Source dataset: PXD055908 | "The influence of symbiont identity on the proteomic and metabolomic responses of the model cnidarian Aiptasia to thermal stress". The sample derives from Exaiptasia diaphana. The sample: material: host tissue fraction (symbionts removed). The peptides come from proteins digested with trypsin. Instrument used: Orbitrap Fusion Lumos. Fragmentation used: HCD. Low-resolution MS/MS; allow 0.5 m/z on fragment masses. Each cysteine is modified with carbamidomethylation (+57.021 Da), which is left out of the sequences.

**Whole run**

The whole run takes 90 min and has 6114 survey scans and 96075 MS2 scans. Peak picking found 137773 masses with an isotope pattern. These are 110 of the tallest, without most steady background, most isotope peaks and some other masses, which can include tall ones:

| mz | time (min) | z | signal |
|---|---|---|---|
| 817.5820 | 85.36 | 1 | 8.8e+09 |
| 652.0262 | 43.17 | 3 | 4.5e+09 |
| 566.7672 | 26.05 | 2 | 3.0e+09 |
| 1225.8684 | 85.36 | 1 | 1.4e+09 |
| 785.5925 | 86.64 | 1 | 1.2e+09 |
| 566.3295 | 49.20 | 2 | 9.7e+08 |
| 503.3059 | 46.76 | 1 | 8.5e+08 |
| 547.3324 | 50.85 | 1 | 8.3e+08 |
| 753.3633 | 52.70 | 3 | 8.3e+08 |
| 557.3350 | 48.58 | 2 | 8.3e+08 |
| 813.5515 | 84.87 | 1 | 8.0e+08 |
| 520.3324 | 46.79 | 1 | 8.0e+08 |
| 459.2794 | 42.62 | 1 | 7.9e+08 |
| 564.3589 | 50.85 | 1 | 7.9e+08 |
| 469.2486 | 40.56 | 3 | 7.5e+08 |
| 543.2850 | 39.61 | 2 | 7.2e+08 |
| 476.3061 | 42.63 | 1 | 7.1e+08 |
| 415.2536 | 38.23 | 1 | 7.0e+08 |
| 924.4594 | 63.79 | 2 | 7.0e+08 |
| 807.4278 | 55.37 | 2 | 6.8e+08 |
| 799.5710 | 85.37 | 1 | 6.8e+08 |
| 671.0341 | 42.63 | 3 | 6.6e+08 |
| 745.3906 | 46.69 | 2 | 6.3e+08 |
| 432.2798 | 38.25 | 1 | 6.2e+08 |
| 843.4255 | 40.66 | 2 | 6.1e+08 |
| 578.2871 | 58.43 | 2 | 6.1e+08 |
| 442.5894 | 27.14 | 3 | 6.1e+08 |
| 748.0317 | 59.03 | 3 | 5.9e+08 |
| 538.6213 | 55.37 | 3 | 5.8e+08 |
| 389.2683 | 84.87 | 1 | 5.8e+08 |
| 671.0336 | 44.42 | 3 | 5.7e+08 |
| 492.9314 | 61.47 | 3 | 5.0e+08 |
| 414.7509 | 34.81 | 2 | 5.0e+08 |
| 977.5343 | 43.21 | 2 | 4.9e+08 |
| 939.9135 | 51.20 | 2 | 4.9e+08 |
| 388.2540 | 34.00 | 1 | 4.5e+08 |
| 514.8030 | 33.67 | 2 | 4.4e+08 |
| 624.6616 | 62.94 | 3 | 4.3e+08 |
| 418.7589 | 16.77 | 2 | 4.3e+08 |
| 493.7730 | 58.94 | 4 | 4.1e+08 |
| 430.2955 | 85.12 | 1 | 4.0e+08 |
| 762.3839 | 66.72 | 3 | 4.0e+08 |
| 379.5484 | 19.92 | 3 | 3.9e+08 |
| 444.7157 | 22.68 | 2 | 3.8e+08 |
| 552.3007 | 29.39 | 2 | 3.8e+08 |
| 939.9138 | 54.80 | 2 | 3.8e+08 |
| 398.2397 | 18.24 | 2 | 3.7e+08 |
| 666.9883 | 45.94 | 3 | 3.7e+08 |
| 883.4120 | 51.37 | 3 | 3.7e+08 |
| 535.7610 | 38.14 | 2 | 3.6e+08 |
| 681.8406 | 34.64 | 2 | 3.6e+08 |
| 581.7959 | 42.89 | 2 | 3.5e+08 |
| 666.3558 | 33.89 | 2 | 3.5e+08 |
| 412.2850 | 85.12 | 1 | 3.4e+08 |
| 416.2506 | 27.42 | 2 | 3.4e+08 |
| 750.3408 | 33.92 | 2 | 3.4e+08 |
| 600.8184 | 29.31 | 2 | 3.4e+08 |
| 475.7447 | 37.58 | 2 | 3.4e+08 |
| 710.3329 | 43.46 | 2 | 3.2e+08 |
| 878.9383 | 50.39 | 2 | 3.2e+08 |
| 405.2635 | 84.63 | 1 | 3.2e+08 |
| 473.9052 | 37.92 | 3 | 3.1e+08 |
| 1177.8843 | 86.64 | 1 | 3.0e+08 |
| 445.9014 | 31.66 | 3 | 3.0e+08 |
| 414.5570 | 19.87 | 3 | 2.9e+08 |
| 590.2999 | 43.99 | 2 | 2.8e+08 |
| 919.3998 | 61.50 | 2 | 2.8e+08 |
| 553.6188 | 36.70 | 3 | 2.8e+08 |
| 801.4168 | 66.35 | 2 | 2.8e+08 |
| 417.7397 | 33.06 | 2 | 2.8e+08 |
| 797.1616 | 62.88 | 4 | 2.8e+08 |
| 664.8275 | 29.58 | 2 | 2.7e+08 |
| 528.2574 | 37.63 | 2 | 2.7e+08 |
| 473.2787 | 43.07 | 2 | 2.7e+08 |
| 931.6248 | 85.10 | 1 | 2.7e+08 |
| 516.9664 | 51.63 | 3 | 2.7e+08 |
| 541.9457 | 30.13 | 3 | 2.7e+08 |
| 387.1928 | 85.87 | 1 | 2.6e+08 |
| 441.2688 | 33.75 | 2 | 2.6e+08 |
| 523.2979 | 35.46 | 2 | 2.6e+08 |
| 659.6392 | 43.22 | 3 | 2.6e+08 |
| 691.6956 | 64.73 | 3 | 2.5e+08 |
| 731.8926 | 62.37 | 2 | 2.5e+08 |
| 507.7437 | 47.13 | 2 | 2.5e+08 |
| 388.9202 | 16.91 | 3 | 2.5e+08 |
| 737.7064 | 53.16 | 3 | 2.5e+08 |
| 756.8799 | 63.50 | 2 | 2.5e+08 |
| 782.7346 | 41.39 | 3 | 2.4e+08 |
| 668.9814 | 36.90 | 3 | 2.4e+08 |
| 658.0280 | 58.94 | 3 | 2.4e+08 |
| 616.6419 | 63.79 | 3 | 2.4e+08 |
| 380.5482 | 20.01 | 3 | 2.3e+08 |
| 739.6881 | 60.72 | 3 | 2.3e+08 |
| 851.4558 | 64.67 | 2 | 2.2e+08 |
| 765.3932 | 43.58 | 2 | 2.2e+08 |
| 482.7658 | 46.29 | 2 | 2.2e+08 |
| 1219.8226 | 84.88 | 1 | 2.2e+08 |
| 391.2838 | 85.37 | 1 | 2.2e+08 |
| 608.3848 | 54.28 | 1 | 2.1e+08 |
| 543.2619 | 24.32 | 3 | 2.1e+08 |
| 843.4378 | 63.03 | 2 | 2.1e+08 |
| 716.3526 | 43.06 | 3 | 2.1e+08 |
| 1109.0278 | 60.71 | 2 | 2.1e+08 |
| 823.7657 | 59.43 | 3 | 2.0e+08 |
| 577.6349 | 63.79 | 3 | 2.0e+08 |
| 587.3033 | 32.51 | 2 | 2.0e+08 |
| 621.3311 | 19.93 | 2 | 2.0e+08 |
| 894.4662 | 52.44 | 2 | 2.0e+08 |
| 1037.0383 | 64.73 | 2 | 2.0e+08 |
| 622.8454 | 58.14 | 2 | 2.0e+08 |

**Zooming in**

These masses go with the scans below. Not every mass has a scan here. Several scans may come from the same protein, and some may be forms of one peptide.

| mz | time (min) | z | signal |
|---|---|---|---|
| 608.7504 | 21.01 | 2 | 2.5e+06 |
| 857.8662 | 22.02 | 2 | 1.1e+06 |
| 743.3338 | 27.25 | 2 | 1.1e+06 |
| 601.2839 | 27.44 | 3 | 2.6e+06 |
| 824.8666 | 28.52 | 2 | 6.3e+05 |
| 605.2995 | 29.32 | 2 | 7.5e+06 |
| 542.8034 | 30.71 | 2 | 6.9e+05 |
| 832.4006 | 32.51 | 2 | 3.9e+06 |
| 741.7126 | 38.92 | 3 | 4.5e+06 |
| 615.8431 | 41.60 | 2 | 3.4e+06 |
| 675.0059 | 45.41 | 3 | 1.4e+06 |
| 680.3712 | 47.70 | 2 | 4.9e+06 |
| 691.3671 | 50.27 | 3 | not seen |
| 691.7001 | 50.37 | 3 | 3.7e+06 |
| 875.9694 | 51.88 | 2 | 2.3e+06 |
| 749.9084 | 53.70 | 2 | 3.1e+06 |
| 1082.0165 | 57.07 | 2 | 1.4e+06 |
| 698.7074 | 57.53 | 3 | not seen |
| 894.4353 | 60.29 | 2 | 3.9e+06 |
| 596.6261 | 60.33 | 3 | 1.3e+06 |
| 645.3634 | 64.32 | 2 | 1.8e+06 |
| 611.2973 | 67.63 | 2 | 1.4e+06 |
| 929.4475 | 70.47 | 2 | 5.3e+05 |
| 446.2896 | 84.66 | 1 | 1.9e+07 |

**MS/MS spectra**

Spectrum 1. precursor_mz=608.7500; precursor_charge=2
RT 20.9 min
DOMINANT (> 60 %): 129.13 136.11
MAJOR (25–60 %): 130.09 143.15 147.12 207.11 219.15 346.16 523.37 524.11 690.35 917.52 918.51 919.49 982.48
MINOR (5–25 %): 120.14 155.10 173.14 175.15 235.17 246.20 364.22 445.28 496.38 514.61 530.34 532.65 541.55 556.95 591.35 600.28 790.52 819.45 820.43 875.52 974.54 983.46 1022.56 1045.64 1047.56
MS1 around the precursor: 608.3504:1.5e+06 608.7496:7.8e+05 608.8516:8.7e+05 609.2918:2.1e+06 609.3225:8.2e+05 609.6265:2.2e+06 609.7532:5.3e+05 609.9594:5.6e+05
Proposed peptide: YAYECPEER (99%)
Protein: Protein DD3-3 (A0A913YGJ4)
Peak labels: y1 (175.15) | y4 (530.34) | y5 (690.35) | y6 (819.45) | y7 (982.48) | b2 (235.17) | a2 (207.11) | y6 13C (820.43) | y7 13C (983.46)

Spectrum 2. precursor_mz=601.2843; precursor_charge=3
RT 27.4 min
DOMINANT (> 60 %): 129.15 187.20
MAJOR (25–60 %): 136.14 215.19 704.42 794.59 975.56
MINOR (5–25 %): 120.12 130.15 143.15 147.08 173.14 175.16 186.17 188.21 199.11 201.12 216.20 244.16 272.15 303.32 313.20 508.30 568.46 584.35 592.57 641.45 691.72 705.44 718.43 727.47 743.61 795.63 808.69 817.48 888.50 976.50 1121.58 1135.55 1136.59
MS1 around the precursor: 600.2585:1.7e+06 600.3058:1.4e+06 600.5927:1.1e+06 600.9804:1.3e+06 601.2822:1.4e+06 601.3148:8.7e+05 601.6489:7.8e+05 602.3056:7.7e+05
Proposed peptide: TITSTYCSALGNDDKR (99%)
Protein: Metalloendopeptidase (A0A913Y7V8)
Peak labels: y1 (175.16) | y2 (303.32) | y6 (704.42) | y7 (817.48) | y8 (888.50) | y9 (975.56) | y10 (1135.55) | y10++ (568.46) | y14++ (794.59) | b2 (215.19) | a2 (187.20) | imm Y (136.14) | y6 13C (705.44) | y9 13C (976.50) | y10 13C (1136.59)

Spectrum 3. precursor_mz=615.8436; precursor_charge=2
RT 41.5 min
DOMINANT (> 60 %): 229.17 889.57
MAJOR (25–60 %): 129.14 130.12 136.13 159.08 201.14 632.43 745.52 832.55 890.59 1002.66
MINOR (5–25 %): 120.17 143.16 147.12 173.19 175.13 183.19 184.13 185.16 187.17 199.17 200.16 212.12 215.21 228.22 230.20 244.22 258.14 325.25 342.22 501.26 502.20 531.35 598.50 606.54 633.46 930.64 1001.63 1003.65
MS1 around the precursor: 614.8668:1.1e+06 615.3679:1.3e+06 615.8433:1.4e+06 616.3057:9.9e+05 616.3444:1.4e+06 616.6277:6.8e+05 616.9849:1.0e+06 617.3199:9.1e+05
Proposed peptide: NNLGSITGISVR (99%)
Protein: Metalloendopeptidase (A0A913Y7V8)
Peak labels: y1 (175.13) | y5 (531.35) | y6 (632.43) | y7 (745.52) | y8 (832.55) | y9 (889.57) | y10 (1002.66) | b2 (229.17) | b3 (342.22) | b2-NH3 (212.12) | b3-NH3 (325.25) | a2 (201.14) | y6 13C (633.46) | y9 13C (890.59) | y10 13C (1003.65)

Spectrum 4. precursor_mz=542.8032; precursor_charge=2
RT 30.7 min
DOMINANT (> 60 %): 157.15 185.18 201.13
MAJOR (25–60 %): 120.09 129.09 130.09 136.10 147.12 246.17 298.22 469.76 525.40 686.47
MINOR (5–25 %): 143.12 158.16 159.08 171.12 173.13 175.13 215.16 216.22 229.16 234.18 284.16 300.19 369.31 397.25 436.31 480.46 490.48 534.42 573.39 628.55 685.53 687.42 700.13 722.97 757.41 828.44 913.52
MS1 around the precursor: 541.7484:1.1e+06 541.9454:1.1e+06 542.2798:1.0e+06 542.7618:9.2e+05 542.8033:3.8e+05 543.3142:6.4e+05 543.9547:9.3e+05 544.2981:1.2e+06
Proposed peptide: DIAVLTNNPK (99%)
Protein: Protein DD3-3 (A0A913YGJ4)
Peak labels: y1 (147.12) | y5 (573.39) | y6 (686.47) | b2 (229.16) | b3 (300.19) | y1-H2O (129.09) | a2 (201.13)

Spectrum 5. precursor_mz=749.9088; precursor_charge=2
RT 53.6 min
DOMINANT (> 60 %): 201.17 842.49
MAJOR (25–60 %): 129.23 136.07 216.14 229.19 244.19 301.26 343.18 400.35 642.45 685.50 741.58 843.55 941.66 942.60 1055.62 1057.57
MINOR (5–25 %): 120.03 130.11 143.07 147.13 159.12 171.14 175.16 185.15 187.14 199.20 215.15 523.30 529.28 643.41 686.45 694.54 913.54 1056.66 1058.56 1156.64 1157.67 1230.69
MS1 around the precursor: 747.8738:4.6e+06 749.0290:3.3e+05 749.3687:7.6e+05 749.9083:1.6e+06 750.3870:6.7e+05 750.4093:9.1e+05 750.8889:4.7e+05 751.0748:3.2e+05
Proposed peptide: DLNTNVTVLEVGPK (99%)
Protein: Major vault protein (A0A913WX96)
Peak labels: y1 (147.13) | y2 (244.19) | y3 (301.26) | y4 (400.35) | y5 (529.28) | y6 (642.45) | y8 (842.49) | y9 (941.66) | y10 (1055.62) | y11 (1156.64) | b2 (229.19) | b3 (343.18) | y1-H2O (129.23) | a2 (201.17) | y8 13C (843.55) | y10 13C (1056.66) | y11 13C (1157.67)

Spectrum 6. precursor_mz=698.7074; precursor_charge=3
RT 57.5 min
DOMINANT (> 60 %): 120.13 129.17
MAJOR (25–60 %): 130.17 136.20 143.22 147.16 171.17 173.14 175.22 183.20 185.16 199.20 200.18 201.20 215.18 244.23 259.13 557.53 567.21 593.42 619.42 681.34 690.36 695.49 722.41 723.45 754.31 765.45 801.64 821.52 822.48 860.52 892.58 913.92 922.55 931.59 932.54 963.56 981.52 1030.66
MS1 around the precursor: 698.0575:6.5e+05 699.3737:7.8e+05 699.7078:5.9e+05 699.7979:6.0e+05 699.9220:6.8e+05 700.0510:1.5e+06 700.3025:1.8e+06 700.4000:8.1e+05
Proposed peptide: KTLFELQAVTAAVESSGQSK (99%)
Protein: Major vault protein (A0A913WX96)
Peak labels: y1 (147.16) | y6 (593.42) | y7 (722.41) | y8 (821.52) | y9 (892.58) | y10 (963.56) | b5 (619.42) | b7 (860.52) | b8 (931.59) | b9 (1030.66) | y1-H2O (129.17) | b10-H2O++ (557.53) | imm F (120.13) | y7 13C (723.45) | y8 13C (822.48) | b8 13C (932.54)

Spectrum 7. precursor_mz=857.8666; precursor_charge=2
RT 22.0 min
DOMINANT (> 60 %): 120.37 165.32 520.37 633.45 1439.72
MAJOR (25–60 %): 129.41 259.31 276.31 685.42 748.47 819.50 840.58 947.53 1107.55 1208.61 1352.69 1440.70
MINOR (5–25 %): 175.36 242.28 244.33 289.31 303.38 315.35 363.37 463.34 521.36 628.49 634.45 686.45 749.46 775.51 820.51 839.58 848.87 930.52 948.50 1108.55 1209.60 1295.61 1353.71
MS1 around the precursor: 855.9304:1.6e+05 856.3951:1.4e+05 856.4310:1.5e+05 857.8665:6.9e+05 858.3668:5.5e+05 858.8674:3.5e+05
Proposed peptide: FQSGSTCQADIGCQR (99%)
Protein: Metalloendopeptidase (A0A913Y7V8)
Peak labels: y1 (175.36) | y2 (303.38) | y3 (463.34) | y4 (520.37) | y5 (633.45) | y6 (748.47) | y7 (819.50) | y8 (947.53) | y9 (1107.55) | y10 (1208.61) | y11 (1295.61) | y12 (1352.69) | y13 (1439.72) | b2 (276.31) | b3 (363.37) | y8-NH3 (930.52) | y14-H2O++ (775.51) | b2-NH3 (259.31) | parent-H2O++ (848.87) | y4 13C (521.36) | y5 13C (634.45) | y6 13C (749.46) | y7 13C (820.51) | y8 13C (948.50) | y9 13C (1108.55) | y10 13C (1209.60) | y12 13C (1353.71) | y13 13C (1440.70)

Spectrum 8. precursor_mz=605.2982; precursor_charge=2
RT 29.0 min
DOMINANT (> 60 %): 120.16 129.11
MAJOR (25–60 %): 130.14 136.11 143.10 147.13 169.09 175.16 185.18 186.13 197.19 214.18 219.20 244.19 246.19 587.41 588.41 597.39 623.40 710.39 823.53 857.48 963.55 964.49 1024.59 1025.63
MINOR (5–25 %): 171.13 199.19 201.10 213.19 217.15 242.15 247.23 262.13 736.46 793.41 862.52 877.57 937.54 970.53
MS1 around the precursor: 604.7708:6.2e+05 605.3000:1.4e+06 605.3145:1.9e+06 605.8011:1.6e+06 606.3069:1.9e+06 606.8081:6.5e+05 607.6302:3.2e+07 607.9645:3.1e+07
Proposed peptide: FVTGGCDNLVK (80%)
Protein: Protein SEC13 homolog (A0A913XUJ1), if the peptide is right
Peak labels: y1 (147.13) | y2 (246.19) | y5 (588.41) | y8 (862.52) | y9 (963.55) | b2 (247.23) | b9 (964.49) | y1-H2O (129.11) | a2 (219.20)

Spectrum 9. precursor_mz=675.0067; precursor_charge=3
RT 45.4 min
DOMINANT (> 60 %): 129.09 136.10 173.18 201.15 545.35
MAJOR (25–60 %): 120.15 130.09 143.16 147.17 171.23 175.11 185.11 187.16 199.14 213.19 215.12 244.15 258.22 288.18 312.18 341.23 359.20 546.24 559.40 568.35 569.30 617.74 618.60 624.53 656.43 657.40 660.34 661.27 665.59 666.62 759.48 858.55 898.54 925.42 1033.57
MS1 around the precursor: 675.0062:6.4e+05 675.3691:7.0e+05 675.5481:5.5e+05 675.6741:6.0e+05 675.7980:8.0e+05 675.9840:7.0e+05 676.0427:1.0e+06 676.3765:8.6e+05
Proposed peptide: TVLGKDEYCVVVDPVDSK (90%)
Protein: Major vault protein (A0A913WX96)
Peak labels: y1 (147.17) | y5 (545.35) | y6 (660.34) | y7 (759.48) | y8 (858.55) | y10++ (559.40) | b2 (201.15) | a2 (173.18) | imm Y (136.10) | y5 13C (546.24)

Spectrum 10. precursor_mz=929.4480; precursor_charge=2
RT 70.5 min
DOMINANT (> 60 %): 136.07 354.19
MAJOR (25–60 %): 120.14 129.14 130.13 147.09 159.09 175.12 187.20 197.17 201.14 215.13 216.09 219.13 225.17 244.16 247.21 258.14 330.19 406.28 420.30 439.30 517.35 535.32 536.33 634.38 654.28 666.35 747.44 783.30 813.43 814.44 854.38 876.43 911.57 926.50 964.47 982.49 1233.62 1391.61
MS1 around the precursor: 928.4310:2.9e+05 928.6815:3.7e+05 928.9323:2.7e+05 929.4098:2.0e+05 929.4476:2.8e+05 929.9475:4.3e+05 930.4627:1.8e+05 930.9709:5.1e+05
Proposed peptide: (pyro)-QLELSADNQEIVDSWK (99%)
Protein: Dynamin (A0A913XLU4)
Peak labels: y1 (147.09) | y3 (420.30) | y4 (535.32) | y5 (634.38) | y6 (747.44) | y7 (876.43) | y10 (1233.62) | y12 (1391.61) | b2 (225.17) | b3 (354.19) | b8 (854.38) | b9 (982.49) | y1-H2O (129.14) | y1-NH3 (130.13) | y4-H2O (517.35) | b9-H2O (964.47) | a2 (197.17) | a4 (439.30) | imm W (159.09)

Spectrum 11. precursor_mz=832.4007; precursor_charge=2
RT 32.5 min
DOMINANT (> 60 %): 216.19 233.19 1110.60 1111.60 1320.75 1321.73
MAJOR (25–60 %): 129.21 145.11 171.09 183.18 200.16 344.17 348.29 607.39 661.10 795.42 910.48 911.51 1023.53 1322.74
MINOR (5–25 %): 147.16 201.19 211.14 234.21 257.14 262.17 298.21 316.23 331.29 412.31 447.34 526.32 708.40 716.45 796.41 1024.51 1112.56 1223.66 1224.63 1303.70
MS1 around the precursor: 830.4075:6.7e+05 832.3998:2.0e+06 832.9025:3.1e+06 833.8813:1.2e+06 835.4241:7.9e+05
Proposed peptide: SGAQPISLDSTCVNSK (99%)
Protein: Metalloendopeptidase (A0A913Y7V8)
Peak labels: y1 (147.16) | y2 (234.21) | y3 (348.29) | y4 (447.34) | y5 (607.39) | y6 (708.40) | y7 (795.42) | y8 (910.48) | y9 (1023.53) | y10 (1110.60) | y11 (1223.66) | y12 (1320.75) | y12++ (661.10) | b2 (145.11) | b3 (216.19) | b4 (344.17) | y1-H2O (129.21) | y3-NH3 (331.29) | y12-NH3 (1303.70) | a4 (316.23) | a6 (526.32) | y7 13C (796.41) | y8 13C (911.51) | y9 13C (1024.51) | y10 13C (1111.60) | y12 13C (1321.73)

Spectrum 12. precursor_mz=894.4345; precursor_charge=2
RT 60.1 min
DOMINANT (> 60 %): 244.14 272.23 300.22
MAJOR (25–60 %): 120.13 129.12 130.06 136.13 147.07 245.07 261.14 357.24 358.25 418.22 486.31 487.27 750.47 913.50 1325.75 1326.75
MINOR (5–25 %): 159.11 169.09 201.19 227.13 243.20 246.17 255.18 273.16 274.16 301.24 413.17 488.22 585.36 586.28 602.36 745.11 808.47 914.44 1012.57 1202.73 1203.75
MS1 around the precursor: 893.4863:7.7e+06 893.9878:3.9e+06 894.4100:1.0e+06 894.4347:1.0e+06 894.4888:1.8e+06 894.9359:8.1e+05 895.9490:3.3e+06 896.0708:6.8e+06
Proposed peptide: WLYPSEVYGTSNFPK (99%)
Protein: Metalloendopeptidase (A0A913Y7V8)
Peak labels: y1 (147.07) | y2 (244.14) | y7 (750.47) | y8 (913.50) | y9 (1012.57) | y12 (1325.75) | y13++ (745.11) | b2 (300.22) | y1-H2O (129.12) | y2-NH3 (227.13) | a2 (272.23) | imm F (120.13) | imm Y (136.13) | y8 13C (914.44) | y12 13C (1326.75)

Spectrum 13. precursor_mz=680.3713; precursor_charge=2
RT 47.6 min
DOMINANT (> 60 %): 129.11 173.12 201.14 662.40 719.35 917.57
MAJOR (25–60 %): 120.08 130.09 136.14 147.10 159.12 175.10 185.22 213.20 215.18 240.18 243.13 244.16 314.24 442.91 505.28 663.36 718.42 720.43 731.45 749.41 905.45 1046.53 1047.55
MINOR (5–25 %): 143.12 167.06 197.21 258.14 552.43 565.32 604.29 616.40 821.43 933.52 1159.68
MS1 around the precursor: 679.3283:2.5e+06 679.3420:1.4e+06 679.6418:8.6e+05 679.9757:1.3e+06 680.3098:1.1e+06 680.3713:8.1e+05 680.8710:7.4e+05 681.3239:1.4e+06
Proposed peptide: SLIEGESAIELAK (90%)
Protein: Major vault protein (A0A913WX96)
Peak labels: y1 (147.10) | y7 (731.45) | y9 (917.57) | y10 (1046.53) | y11 (1159.68) | b2 (201.14) | b3 (314.24) | y1-H2O (129.11) | a2 (173.12) | y10 13C (1047.55)

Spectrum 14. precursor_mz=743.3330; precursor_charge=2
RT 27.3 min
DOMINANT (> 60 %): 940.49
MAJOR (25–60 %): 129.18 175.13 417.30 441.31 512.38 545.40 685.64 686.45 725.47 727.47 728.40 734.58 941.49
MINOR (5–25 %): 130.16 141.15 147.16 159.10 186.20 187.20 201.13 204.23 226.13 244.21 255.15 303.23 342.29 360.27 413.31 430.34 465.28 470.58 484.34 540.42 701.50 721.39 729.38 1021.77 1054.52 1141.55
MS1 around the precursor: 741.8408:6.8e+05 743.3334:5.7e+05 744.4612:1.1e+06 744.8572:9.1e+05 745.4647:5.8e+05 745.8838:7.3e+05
Proposed peptide: VSGTSNPDFNYER (99%)
Protein: Kinesin-like protein 6 (A0A913XJX4)
Peak labels: y1 (175.13) | y5 (728.40) | y7 (940.49) | y8 (1054.52) | y9 (1141.55) | b2 (187.20) | b3 (244.21) | y6-H2O++ (413.31) | b3-H2O (226.13) | a2 (159.10) | parent-H2O++ (734.58) | y5 13C (729.38) | y7 13C (941.49)

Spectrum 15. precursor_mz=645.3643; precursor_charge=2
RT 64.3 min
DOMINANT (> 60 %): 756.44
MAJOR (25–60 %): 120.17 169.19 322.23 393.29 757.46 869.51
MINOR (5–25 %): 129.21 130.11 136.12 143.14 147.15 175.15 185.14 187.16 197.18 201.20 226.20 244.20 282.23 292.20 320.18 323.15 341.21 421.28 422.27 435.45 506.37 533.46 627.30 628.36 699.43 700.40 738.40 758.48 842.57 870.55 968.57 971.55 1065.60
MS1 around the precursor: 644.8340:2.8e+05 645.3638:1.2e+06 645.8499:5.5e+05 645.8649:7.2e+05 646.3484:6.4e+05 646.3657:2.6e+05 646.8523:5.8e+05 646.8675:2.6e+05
Proposed peptide: (pyro)-QLPVIGPNEALR (99%)
Protein: Major vault protein (A0A913WX96)
Peak labels: y1 (175.15) | y6 (699.43) | y7 (756.44) | y8 (869.51) | y8++ (435.45) | y9 (968.57) | y10 (1065.60) | y10++ (533.46) | b3 (322.23) | b4 (421.28) | y7-H2O (738.40) | a2 (197.18) | a4 (393.29) | a5 (506.37) | b4 13C (422.27) | y6 13C (700.40) | y7 13C (757.46) | y8 13C (870.55)

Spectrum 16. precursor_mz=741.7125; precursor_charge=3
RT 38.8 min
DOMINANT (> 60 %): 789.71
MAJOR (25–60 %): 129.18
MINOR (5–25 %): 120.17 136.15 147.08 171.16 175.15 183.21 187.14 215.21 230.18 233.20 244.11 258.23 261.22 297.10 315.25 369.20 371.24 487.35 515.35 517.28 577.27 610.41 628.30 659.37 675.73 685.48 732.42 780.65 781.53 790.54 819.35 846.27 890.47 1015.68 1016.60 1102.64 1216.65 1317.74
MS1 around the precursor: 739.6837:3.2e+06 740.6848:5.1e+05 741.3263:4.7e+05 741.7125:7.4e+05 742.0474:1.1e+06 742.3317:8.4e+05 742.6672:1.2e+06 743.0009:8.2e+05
Proposed peptide: SGSTVTIPYTNSGANEEVIKR (90%)
Protein: Metalloendopeptidase (A0A913Y7V8)
Peak labels: y1 (175.15) | y4 (515.35) | y4++ (258.23) | y9 (1015.68) | y10 (1102.64) | y11 (1216.65) | y12 (1317.74) | y12++ (659.37) | y14++ (789.71) | y15++ (846.27) | y14-H2O++ (780.65) | b4-H2O (315.25) | b7-H2O (628.30) | b16-H2O++ (781.53) | imm Y (136.15) | y9 13C (1016.60)

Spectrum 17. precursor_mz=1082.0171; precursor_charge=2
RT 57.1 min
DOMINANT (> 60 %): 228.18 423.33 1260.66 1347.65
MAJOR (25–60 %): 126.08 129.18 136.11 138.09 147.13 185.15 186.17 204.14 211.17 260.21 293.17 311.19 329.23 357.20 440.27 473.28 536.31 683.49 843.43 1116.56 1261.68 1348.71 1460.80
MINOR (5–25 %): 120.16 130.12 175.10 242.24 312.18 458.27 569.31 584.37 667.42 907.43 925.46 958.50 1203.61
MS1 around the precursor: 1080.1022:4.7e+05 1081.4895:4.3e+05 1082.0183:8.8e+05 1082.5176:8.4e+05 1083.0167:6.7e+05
Proposed peptide: VQTDGTTLSGSGTDCFIYLK (99%)
Protein: Metalloendopeptidase (A0A913Y7V8)
Peak labels: y1 (147.13) | y2 (260.21) | y3 (423.33) | y4 (536.31) | y5 (683.49) | y6 (843.43) | y7 (958.50) | y9 (1116.56) | y10 (1203.61) | y11 (1260.66) | y12 (1347.65) | y13 (1460.80) | b2 (228.18) | b3 (329.23) | y1-H2O (129.18) | y2-H2O (242.24) | b2-NH3 (211.17) | b3-H2O (311.19) | b6-H2O (584.37) | a5 (473.28) | imm F (120.16) | imm Y (136.11) | y11 13C (1261.68) | y12 13C (1348.71)

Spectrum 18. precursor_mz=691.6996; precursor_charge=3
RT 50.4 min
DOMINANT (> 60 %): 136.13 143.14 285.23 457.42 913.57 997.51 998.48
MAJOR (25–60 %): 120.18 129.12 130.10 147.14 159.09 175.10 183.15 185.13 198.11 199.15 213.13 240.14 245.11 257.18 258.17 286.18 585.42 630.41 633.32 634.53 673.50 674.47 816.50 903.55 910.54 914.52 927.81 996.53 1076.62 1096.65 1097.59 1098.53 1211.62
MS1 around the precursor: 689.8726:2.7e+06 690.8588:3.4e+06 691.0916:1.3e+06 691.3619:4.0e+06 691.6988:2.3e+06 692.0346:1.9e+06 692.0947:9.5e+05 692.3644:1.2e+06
Proposed peptide: FHKEPFPLYPGEEIIGAK with an M+1 precursor (90%)
Protein: Major vault protein (A0A913WX96)
Peak labels: y1 (147.14) | y6 (630.41) | y8 (816.50) | y9 (913.57) | y9++ (457.42) | y10 (1076.62) | b2 (285.23) | b2++ (143.14) | b8 (996.53) | b16++ (927.81) | y1-H2O (129.12) | a2 or y3-H2O (257.18) | imm F (120.18) | imm Y (136.13) | y9 13C (914.52)

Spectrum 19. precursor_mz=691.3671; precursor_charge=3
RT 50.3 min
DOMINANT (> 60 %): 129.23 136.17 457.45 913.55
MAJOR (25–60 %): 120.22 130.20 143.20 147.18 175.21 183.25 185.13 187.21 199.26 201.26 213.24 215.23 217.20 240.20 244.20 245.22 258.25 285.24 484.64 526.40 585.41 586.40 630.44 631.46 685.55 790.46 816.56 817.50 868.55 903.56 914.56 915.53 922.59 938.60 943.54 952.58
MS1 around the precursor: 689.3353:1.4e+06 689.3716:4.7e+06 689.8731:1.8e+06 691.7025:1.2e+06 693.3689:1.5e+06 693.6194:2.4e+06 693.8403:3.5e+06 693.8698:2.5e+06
Proposed peptide: FHKEPFPLYPGEEIIGAK (90%)
Protein: Major vault protein (A0A913WX96)
Peak labels: y1 (147.18) | y6 (630.44) | y8 (816.56) | y9 (913.55) | y9++ (457.45) | b2 (285.24) | b2++ (143.20) | y1-H2O (129.23) | y2-NH3 (201.26) | y3-NH3 (258.25) | parent-H2O+++ (685.55) | imm F (120.22) | imm Y (136.17) | y9 13C (914.56)

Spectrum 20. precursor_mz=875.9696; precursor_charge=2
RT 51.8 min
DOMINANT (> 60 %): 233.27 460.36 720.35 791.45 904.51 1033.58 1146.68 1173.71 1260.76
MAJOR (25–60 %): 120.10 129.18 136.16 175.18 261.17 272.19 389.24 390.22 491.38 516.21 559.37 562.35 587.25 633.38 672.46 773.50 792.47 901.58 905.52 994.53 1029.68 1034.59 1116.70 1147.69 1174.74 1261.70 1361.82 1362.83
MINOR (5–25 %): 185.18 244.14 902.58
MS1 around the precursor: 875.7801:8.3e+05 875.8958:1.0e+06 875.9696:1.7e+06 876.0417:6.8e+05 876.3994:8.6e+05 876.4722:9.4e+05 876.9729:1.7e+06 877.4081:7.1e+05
Proposed peptide: IFETSGSQQTLVATLR (99%)
Protein: Protein SEC13 homolog (A0A913XUJ1)
Peak labels: y1 (175.18) | y3 (389.24) | y4 (460.36) | y5 (559.37) | y6 (672.46) | y7 (773.50) | y8 (901.58) | y9 (1029.68) | y10 (1116.70) | y11 (1173.71) | y11++ (587.25) | y12 (1260.76) | y13 (1361.82) | b2 (261.17) | b3 (390.22) | b4 (491.38) | b2-NH3 (244.14) | a2 (233.27) | imm F (120.10) | y8 13C (902.58) | y11 13C (1174.74) | y12 13C (1261.70)

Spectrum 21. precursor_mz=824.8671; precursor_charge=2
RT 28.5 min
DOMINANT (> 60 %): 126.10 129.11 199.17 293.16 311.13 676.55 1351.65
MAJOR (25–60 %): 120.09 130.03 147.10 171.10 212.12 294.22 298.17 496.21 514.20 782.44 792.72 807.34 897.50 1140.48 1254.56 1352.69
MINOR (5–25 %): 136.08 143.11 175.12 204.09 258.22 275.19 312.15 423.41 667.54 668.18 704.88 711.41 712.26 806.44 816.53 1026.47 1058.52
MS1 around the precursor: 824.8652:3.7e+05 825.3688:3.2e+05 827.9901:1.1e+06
Proposed peptide: TPVPNNEDACQEFK (99%)
Protein: Protein DD3-3 (A0A913YGJ4)
Peak labels: y1 (147.10) | y2 (294.22) | y3 (423.41) | y5 (711.41) | y6 (782.44) | y7 (897.50) | y8 (1026.47) | y8++ (514.20) | y9 (1140.48) | y10 (1254.56) | y11 (1351.65) | y11++ (676.55) | b2 (199.17) | b3 (298.17) | y1-H2O (129.11) | y11-H2O++ (667.54) | a2 (171.10) | imm F (120.09) | y11 13C (1352.69)

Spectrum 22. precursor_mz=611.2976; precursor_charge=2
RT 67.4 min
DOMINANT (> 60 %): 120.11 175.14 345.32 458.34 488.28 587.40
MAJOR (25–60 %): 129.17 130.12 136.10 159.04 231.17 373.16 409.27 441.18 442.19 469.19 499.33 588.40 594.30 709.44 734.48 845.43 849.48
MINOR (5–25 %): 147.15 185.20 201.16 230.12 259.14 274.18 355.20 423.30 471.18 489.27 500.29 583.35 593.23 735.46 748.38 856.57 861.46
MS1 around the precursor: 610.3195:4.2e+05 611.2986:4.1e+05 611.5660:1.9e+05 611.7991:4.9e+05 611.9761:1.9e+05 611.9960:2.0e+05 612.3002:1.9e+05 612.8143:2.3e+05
Proposed peptide: (pyro)-QFNDFEIAVR (99%)
Protein: Tyrosinase copper-binding domain-containing protein (A0A913XDR8)
Peak labels: y1 (175.14) | y2 (274.18) | y3 (345.32) | y4 (458.34) | y5 (587.40) | y6 (734.48) | y7 (849.48) | b2 (259.14) | b3 (373.16) | b4 (488.28) | b3-H2O (355.20) | b4-NH3 (471.18) | a2 (231.17) | imm F (120.11) | b4 13C (489.27) | y5 13C (588.40) | y6 13C (735.46)

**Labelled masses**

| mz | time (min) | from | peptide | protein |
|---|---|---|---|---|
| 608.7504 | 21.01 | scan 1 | YAYECPEER | Protein DD3-3 (A0A913YGJ4) |
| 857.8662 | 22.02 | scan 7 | FQSGSTCQADIGCQR | Metalloendopeptidase (A0A913Y7V8) |
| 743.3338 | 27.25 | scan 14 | VSGTSNPDFNYER | Kinesin-like protein 6 (A0A913XJX4) |
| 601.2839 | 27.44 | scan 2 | TITSTYCSALGNDDKR | Metalloendopeptidase (A0A913Y7V8) |
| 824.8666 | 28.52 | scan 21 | TPVPNNEDACQEFK | Protein DD3-3 (A0A913YGJ4) |
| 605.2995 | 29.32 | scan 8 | FVTGGCDNLVK (uncertain) | Protein SEC13 homolog (A0A913XUJ1), if the peptide is right |
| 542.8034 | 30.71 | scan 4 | DIAVLTNNPK | Protein DD3-3 (A0A913YGJ4) |
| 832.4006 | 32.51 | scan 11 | SGAQPISLDSTCVNSK | Metalloendopeptidase (A0A913Y7V8) |
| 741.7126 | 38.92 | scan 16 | SGSTVTIPYTNSGANEEVIKR | Metalloendopeptidase (A0A913Y7V8) |
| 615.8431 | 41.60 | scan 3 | NNLGSITGISVR | Metalloendopeptidase (A0A913Y7V8) |
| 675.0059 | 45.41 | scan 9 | TVLGKDEYCVVVDPVDSK | Major vault protein (A0A913WX96) |
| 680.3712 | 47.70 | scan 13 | SLIEGESAIELAK | Major vault protein (A0A913WX96) |
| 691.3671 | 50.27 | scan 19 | FHKEPFPLYPGEEIIGAK | Major vault protein (A0A913WX96) |
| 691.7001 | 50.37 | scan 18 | FHKEPFPLYPGEEIIGAK with an M+1 precursor | Major vault protein (A0A913WX96) |
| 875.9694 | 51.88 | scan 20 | IFETSGSQQTLVATLR | Protein SEC13 homolog (A0A913XUJ1) |
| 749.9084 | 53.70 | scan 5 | DLNTNVTVLEVGPK | Major vault protein (A0A913WX96) |
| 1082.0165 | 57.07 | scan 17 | VQTDGTTLSGSGTDCFIYLK | Metalloendopeptidase (A0A913Y7V8) |
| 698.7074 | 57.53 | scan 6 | KTLFELQAVTAAVESSGQSK | Major vault protein (A0A913WX96) |
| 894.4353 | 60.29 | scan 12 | WLYPSEVYGTSNFPK | Metalloendopeptidase (A0A913Y7V8) |
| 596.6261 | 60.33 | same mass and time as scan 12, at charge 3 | WLYPSEVYGTSNFPK | Metalloendopeptidase (A0A913Y7V8) |
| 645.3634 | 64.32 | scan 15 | (pyro)-QLPVIGPNEALR | Major vault protein (A0A913WX96) |
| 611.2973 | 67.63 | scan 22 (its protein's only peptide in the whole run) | (pyro)-QFNDFEIAVR | Tyrosinase copper-binding domain-containing protein (A0A913XDR8) (rests on one peptide) |
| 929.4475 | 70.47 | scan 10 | (pyro)-QLELSADNQEIVDSWK | Dynamin (A0A913XLU4) |
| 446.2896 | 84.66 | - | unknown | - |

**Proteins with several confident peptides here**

- Scans 1, 4 and 21: 3 peptides of Protein DD3-3 (A0A913YGJ4). These scans cover residues 172-180, 193-202 and 229-242 of its 805 residues.
- Scans 2, 3, 7, 11, 12, 16 and 17: 7 peptides of Metalloendopeptidase (A0A913Y7V8). These scans cover residues 100-120, 145-175, 250-265, 292-311, 350-361 and 394-408 of its 410 residues.
- Scans 5, 6, 9, 13, 15, 18 and 19: 6 peptides of Major vault protein (A0A913WX96). These scans cover residues 17-30, 83-100, 111-122, 277-294, 702-721 and 731-743 of its 851 residues.